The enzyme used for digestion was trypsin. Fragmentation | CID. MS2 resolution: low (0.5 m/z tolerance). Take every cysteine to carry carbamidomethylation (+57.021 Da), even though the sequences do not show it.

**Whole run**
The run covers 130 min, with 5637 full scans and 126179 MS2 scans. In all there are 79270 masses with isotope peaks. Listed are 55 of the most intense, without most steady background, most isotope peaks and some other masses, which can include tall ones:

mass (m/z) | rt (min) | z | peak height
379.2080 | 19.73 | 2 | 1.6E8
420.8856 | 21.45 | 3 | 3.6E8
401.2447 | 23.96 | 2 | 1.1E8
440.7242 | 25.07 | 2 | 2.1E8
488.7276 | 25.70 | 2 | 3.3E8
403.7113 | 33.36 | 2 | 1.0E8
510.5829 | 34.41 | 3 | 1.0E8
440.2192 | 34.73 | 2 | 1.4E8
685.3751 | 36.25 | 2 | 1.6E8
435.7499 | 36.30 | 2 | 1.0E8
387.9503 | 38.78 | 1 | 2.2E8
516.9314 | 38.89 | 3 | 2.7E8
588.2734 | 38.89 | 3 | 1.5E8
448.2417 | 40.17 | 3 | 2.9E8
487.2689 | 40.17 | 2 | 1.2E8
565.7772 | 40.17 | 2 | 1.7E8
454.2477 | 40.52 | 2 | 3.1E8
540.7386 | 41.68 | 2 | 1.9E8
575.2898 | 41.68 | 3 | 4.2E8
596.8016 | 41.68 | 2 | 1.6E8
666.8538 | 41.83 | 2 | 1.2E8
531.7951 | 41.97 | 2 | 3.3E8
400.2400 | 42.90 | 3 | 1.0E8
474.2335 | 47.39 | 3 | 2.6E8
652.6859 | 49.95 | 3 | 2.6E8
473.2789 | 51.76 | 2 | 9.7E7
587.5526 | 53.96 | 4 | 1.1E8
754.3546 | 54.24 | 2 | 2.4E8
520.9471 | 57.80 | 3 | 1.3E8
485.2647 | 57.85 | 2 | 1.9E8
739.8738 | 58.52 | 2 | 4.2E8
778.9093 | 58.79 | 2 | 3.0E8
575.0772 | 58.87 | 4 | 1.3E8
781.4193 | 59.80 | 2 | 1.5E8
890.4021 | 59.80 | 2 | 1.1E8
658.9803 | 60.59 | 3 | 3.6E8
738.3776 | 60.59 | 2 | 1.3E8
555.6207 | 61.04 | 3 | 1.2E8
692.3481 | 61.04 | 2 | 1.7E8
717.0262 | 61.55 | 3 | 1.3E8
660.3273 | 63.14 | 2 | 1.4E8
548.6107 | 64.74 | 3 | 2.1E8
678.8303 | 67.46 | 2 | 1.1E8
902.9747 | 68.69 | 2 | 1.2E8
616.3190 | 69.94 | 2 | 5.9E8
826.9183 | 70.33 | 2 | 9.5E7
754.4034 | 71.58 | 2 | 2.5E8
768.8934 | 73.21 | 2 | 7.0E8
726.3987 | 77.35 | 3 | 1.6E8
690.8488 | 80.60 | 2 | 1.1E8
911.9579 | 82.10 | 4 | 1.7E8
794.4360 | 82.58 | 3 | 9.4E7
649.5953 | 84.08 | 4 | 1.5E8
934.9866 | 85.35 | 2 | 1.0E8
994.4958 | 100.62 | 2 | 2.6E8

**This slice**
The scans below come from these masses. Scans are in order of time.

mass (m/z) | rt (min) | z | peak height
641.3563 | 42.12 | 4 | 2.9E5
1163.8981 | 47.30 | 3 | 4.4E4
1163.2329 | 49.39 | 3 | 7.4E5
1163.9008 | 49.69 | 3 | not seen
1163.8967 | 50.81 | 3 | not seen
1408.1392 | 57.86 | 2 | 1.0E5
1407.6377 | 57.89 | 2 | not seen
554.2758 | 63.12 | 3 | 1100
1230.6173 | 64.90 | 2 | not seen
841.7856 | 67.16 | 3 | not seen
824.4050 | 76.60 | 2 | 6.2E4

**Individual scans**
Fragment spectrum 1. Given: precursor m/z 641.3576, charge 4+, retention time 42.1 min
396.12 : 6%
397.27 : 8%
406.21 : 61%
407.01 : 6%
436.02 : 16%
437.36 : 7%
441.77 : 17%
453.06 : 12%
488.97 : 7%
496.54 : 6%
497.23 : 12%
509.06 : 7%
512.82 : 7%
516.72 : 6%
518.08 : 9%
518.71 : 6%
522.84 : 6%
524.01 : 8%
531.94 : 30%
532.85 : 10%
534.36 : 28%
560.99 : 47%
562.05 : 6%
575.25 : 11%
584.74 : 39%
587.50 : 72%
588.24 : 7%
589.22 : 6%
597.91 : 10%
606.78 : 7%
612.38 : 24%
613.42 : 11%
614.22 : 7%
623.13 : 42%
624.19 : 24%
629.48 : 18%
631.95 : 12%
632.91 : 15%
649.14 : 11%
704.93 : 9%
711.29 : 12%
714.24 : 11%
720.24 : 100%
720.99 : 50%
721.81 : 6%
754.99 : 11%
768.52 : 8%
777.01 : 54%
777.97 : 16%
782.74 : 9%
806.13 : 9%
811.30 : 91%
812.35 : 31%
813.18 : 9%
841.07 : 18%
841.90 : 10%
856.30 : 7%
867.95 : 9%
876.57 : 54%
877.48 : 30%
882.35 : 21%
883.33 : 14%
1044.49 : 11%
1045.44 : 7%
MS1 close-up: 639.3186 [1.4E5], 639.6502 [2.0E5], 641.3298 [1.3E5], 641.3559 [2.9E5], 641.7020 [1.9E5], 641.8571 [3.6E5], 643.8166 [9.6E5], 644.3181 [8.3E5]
First choice: SEPHVVPQAVKPAVIQAPSETHIK [0.99]
Ion assignments:
720.24,b14^2
811.30,y7
406.21,y7^2
876.57,b17^2
777.01,b15^2
560.99,b16^3
584.74,b17^3
812.35,y7 13C
882.35,y8
841.07,b16^2
441.77,y8^2 or b13-18^3
883.33,y8 13C
649.14,b6
1044.49,b10
714.24,y6
704.93,y20^3
397.27,y3
1045.44,b10 13C
522.84,b10^2

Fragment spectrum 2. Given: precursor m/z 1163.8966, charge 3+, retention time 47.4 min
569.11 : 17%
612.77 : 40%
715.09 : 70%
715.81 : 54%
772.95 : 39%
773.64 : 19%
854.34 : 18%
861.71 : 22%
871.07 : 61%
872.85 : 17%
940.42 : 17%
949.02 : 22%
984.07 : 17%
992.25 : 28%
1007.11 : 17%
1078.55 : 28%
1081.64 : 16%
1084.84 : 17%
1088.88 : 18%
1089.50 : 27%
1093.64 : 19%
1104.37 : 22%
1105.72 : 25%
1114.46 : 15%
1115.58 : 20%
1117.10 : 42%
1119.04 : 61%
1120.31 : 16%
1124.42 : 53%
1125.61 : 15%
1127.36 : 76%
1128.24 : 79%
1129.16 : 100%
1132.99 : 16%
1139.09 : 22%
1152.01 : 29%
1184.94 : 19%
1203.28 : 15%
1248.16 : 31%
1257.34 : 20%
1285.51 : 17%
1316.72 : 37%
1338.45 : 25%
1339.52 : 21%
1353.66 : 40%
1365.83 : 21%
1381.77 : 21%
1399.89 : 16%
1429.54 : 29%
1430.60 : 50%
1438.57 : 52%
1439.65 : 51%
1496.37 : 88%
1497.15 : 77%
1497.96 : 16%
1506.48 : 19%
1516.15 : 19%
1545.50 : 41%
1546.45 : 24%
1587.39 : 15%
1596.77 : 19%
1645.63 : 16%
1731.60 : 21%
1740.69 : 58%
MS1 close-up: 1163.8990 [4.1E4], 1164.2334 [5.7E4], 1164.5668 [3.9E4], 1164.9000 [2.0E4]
First choice: IPSTVDSNYQQSSVNQPVN(deam)AMSSQAANARPTPK via the M+1 peak [0.85]; alternatively another sequence or form [0.15]
Ion assignments:
1496.37,y28^2
871.07,y17^2
1740.69,y17
1438.57,y27^2
1545.50,y29^2
1353.66,b26^2
772.95,y15^2
992.25,y19^2
1338.45,y25^2
1093.64,y31^3
854.34,y8
1587.39,y30-18^2

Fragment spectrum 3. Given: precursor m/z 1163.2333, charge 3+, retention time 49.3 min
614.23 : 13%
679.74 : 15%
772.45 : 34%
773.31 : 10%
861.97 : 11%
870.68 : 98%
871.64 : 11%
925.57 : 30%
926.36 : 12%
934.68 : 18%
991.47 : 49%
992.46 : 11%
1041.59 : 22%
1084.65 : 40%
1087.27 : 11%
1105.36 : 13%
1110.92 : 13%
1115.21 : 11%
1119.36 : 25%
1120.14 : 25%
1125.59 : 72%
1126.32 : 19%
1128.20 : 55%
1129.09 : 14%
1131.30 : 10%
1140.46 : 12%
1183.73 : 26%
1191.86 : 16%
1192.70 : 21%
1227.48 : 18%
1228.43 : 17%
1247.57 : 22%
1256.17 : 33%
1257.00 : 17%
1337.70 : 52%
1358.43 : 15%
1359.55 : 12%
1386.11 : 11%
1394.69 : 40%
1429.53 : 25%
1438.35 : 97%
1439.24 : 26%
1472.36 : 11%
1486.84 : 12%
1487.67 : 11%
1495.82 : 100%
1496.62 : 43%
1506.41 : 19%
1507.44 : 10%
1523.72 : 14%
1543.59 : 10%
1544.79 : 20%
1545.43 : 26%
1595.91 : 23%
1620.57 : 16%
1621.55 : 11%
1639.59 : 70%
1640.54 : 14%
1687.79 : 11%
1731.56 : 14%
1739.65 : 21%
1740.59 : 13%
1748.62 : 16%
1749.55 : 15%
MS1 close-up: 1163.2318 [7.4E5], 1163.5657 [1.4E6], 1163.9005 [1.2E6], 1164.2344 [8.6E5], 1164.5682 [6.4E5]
First choice: IPSTVDSNYQQSSVNQPVNAMSSQAANARPTPK [0.99]
Ion assignments:
1495.82,y28^2
870.68,y17^2
1438.35,y27^2
1125.59,y32^3
1639.59,y31^2
1128.20,y22^2
1337.70,y25^2
991.47,y19^2
1394.69,y26^2
1084.65,y21^2
772.45,y15^2
1256.17,y24^2
925.57,y9 or y18-18^2
1545.43,y29^2
1429.53,y14
1595.91,y30^2
1739.65,y17
1506.41,b14
1227.48,y12
934.68,y18^2
1228.43,y12 13C
1620.57,b15
1191.86,y23^2
1748.62,b16
1749.55,b16 13C
1358.43,y13
679.74,y13^2
1523.72,b29^2
1740.59,y17 13C
614.23,y12^2
1105.36,b10
1359.55,y13 13C
1140.46,y11
1087.27,b10-18 or y31-18^3
1687.79,y32^2
1621.55,b15 13C
1131.30,b21^2
1543.59,y15
1507.44,b14 13C

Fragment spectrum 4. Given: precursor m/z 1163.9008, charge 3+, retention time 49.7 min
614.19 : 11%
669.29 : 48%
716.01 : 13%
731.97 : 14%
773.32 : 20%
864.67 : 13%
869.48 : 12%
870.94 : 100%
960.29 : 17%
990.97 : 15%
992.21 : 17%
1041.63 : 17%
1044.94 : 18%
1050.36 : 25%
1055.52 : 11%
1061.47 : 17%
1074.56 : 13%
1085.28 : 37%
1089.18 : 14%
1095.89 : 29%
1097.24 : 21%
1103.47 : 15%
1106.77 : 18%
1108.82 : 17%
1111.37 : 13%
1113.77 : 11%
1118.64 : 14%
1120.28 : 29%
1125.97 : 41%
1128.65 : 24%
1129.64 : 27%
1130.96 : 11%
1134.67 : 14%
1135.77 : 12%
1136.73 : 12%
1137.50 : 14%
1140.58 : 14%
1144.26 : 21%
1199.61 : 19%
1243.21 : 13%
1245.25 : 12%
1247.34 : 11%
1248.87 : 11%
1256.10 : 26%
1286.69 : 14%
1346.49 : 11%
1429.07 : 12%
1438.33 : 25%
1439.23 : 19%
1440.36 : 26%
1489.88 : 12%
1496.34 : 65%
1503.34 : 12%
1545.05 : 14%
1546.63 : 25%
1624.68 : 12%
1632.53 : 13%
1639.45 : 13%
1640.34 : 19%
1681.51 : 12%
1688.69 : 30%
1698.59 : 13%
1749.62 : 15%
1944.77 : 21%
First choice: IPSTVDSNYQQSSVNQPVNAMSSQAAN(deam)ARPTPK via the M+1 peak [0.50]; alternatively IPSTVDSN(deam)YQQSSVNQPVN(deam)AMSSQAANARPTPK [0.05]; alternatively IPSTVDSN(deam)YQQSSVNQPVNAMSSQAAN(deam)ARPTPK [0.05]; alternatively another sequence or form [0.40]
Ion assignments for the first candidate:
870.94,y17^2
1496.34,y28^2
669.29,y6
1125.97,y32^3
1085.28,y21^2
1688.69,y32^2
1128.65,y22^2
1944.77,b18
1041.63,y20^2
992.21,y19^2
716.01,y14^2
1130.96,b21^2

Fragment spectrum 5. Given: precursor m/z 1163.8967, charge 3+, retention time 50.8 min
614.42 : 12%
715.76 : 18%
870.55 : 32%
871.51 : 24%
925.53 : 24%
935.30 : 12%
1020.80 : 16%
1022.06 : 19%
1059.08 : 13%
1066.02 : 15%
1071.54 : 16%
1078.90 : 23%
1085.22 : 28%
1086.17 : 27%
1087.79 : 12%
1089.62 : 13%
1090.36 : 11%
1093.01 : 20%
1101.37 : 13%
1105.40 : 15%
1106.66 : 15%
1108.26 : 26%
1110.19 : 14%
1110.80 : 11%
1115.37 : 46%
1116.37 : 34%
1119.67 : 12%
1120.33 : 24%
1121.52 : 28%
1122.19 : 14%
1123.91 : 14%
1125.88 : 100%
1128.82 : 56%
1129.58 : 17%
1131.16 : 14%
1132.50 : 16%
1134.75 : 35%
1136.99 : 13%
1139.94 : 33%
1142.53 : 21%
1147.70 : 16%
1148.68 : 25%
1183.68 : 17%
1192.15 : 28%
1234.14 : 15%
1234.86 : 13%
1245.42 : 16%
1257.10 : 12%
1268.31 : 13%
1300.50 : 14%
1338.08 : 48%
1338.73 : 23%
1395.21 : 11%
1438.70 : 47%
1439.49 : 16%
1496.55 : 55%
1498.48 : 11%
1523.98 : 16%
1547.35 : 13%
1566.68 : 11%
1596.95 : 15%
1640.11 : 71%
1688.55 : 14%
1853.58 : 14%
First choice: IPSTVDSNYQQSSVNQPVNAMSSQ(deam)AANARPTPK via the M+1 peak [0.45]; alternatively IPSTVDSN(deam)YQQSSVNQPVNAMSSQAANARPTPK via the M+1 peak [0.15]; alternatively IPSTVDSNYQQSSVNQPVN(deam)AMSSQ(deam)AANARPTPK [0.05]; alternatively another sequence or form [0.35]
Ion assignments for the first candidate:
1125.88,y32^3
1640.11,y31^2
1128.82,y22^2
1496.55,y28^2
1338.08,y25^2
1438.70,y27^2
1085.22,y21^2
925.53,y9
1183.68,y23-18^2
1105.40,b10
1131.16,b21^2
1688.55,y32^2
1122.19,b21-18^2
935.30,y18^2
1257.10,y24^2
1395.21,y26^2

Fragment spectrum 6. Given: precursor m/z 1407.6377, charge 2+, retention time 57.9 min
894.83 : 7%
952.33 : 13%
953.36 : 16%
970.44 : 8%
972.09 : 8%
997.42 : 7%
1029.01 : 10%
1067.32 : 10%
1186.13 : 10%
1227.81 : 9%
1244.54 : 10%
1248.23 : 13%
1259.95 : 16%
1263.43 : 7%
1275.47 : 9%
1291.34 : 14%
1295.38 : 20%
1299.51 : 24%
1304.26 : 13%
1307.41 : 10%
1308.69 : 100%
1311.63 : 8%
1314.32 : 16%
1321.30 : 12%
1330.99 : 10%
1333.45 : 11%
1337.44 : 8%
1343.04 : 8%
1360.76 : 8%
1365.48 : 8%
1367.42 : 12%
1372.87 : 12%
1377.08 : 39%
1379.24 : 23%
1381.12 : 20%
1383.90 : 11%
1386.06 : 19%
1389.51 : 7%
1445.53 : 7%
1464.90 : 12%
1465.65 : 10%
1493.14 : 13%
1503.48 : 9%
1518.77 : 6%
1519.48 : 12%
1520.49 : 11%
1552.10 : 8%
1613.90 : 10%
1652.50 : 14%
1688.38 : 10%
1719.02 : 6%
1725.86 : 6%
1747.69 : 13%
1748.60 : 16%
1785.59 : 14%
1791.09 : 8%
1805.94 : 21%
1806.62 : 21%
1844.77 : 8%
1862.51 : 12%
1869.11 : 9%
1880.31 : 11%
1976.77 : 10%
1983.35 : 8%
First choice: TPGATGHEEEGPQLDVEDLNTGFEGSK [0.90]
Ion assignments:
1308.69,y25^2
1295.38,y12
1748.60,y16
1291.34,b13
952.33,y9
1747.69,b17
1862.51,b18
1519.48,b15
1520.49,b15 13C
1067.32,y10
1244.54,y23^2
1844.77,b18-18
1263.43,a13

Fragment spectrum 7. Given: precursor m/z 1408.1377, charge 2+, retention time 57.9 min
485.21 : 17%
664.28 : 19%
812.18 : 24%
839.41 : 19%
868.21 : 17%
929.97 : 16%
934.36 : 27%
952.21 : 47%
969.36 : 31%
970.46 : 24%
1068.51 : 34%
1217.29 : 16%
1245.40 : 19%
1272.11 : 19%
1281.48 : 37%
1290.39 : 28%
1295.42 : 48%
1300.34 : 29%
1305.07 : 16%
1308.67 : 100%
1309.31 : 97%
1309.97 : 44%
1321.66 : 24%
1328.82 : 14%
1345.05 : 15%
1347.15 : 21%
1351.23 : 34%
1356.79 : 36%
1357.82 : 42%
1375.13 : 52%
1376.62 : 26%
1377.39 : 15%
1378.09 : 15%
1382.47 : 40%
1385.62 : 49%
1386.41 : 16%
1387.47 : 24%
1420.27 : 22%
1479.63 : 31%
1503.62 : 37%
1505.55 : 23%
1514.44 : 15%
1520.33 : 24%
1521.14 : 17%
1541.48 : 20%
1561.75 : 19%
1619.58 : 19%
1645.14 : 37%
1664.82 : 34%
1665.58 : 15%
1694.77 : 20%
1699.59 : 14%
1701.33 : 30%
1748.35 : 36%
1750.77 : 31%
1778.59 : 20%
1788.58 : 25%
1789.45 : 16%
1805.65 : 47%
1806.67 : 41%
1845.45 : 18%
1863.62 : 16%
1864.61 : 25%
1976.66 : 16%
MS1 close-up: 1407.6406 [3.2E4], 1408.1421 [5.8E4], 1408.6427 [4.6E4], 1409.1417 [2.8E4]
First choice: TPGATGHEEEGPQ(deam)LDVEDLNTGFEGSK [0.45]; alternatively TPGATGHEEEGPQLDVEDLNTGFEGSK via the M+1 peak [0.25]; alternatively another sequence or form [0.30]
A deamidated peptide is hard to tell from a heavier isotope of the unmodified one.
Ion assignments for the first candidate:
1309.31,y25^2
1295.42,y12
952.21,y9
1357.82,y26^2
1806.67,y17
1748.35,b17
934.36,y9-18
1788.58,y17-18
1387.47,b14-18
1520.33,b15
1505.55,y14-18
839.41,y8
1619.58,b16
1845.45,b18-18
485.21,b6
1521.14,b15 13C
1863.62,b18
1789.45,y17-18 13C
1976.66,b19

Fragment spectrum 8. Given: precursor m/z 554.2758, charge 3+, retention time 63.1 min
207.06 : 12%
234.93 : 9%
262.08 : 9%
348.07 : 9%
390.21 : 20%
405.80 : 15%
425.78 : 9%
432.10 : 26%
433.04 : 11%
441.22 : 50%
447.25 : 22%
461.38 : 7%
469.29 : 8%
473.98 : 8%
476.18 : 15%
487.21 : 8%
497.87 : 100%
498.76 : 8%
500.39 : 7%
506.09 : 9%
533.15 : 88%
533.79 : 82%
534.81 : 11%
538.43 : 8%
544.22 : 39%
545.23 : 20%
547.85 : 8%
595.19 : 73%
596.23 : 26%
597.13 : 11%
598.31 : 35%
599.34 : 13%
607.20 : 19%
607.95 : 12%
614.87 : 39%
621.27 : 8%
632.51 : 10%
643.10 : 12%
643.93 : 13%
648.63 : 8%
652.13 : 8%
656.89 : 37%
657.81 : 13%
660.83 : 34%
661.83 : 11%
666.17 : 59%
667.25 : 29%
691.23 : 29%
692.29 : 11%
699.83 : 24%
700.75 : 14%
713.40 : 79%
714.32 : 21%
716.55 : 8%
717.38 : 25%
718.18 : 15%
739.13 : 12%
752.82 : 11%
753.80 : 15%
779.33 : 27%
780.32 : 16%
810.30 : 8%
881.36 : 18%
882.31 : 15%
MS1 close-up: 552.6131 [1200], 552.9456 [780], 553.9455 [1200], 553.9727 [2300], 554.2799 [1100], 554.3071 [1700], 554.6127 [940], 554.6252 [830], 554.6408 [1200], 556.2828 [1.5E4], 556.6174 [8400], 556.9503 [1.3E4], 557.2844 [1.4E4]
First choice: HPYPTALTVNASM(ox)SR [0.40]; alternatively another sequence or form [0.60]
Ion assignments:
497.87,y9^2
533.15,y10^2
441.22,y8^2 or b8^2
881.36,y8 or b8
207.06,a2
632.51,y12^2
262.08,y2
234.93,b2
547.85,b10^2

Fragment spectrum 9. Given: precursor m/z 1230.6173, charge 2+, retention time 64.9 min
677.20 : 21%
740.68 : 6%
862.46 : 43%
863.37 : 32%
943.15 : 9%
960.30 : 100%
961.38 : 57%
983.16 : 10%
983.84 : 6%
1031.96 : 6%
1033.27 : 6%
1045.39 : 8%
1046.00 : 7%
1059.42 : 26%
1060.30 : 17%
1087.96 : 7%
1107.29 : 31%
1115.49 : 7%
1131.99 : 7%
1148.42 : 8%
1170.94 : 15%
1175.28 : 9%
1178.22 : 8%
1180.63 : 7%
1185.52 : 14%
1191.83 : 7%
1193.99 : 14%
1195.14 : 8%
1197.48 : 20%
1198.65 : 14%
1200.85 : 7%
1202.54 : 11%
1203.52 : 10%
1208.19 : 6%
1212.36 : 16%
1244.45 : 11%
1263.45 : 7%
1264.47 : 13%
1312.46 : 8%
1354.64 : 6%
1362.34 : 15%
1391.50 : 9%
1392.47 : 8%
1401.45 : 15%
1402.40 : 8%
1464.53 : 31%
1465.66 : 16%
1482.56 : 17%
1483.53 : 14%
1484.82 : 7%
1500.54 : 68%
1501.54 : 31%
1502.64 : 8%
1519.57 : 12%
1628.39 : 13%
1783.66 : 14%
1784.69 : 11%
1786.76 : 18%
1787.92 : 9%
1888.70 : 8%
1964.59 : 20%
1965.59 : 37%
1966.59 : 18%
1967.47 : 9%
First choice: VADLSSTGPIQGAGFVPSVGTEENK [0.90]
Ion assignments:
960.30,y9
1500.54,b16
961.38,y9 13C
1501.54,b16 13C
1059.42,y10
677.20,y6
1197.48,b13
1786.76,y18
1482.56,b16-18
1060.30,y10 13C
1401.45,b15
1198.65,b13 13C
1783.66,b19
1483.53,b16-18 13C
1519.57,y15
1784.69,b19 13C
1391.50,y14
1787.92,y18 13C
1402.40,b15 13C
1392.47,y14 13C
1263.45,y12
1087.96,y22^2

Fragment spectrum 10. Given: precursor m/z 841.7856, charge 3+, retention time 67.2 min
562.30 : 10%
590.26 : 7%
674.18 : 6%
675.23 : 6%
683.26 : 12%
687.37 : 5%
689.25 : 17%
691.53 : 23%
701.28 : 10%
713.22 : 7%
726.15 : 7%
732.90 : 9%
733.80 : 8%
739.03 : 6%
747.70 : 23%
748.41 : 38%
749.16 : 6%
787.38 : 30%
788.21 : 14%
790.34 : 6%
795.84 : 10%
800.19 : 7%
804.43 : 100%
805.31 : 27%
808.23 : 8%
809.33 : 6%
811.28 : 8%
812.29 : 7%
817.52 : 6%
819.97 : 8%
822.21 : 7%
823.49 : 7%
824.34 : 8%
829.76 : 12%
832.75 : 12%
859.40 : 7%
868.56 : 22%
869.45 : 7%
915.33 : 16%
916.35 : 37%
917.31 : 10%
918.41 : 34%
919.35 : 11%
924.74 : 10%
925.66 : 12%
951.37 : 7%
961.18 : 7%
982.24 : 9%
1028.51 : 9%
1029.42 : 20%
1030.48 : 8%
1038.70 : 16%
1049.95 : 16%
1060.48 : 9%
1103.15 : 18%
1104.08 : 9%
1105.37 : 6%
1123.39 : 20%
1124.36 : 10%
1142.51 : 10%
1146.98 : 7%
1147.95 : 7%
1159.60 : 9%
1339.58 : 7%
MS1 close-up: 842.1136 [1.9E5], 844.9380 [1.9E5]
First choice: FRGHLDNISNNLLIGAINIEN(deam)GK [0.85]; alternatively another sequence or form [0.15]
Ion assignments:
804.43,b14^2
916.35,y9
747.70,b13^2
691.53,b12^2
868.56,b16^2
1029.42,y10
1103.15,b20^2
1038.70,b19^2
832.75,b15^2
917.31,y9 13C
1142.51,y11
982.24,b18^2
1030.48,y10 13C
822.21,b7-18
859.40,y8
726.15,b6
675.23,y6

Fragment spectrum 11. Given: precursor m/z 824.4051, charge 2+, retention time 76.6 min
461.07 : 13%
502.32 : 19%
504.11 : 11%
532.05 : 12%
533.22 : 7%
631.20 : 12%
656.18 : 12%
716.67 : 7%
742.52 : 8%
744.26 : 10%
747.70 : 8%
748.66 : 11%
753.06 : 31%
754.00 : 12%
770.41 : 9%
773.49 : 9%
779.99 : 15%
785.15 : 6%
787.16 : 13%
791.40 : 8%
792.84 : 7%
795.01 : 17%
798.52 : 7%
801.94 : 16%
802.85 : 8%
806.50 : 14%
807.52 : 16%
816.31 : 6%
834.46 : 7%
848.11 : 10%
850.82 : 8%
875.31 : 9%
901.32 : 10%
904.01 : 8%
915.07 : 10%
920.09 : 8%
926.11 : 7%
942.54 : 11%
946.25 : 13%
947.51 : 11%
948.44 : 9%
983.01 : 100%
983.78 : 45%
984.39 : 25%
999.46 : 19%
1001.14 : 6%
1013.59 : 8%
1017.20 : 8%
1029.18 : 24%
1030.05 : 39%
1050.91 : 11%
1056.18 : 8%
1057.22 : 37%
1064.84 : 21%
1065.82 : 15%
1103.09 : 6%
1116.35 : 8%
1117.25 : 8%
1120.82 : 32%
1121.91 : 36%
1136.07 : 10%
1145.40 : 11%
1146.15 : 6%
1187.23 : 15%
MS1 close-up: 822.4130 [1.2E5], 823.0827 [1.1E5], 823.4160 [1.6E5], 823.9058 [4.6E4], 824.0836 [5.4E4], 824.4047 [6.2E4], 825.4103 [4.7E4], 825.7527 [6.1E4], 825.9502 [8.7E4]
First choice: SELSDGIAMLVAGNDR [0.90]
Ion assignments:
461.07,y4
946.25,y9
532.05,y5 or b5
631.20,y6
504.11,a5
744.26,y7
875.31,y8
1017.20,b10

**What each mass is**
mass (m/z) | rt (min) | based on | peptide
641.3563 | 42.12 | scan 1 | SEPHVVPQAVKPAVIQAPSETHIK
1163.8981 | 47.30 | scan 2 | IPSTVDSNYQQSSVNQPVN(deam)AMSSQAANARPTPK via the M+1 peak
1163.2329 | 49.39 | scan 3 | IPSTVDSNYQQSSVNQPVNAMSSQAANARPTPK
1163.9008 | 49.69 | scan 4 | IPSTVDSNYQQSSVNQPVNAMSSQAAN(deam)ARPTPK via the M+1 peak (uncertain)
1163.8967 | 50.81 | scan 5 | IPSTVDSNYQQSSVNQPVNAMSSQ(deam)AANARPTPK via the M+1 peak (only a guess)
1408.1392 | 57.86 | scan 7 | TPGATGHEEEGPQ(deam)LDVEDLNTGFEGSK (only a guess)
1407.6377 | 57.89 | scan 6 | TPGATGHEEEGPQLDVEDLNTGFEGSK
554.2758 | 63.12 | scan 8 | HPYPTALTVNASM(ox)SR (only a guess)
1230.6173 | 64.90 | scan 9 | VADLSSTGPIQGAGFVPSVGTEENK
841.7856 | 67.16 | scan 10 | FRGHLDNISNNLLIGAINIEN(deam)GK
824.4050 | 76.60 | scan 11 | SELSDGIAMLVAGNDR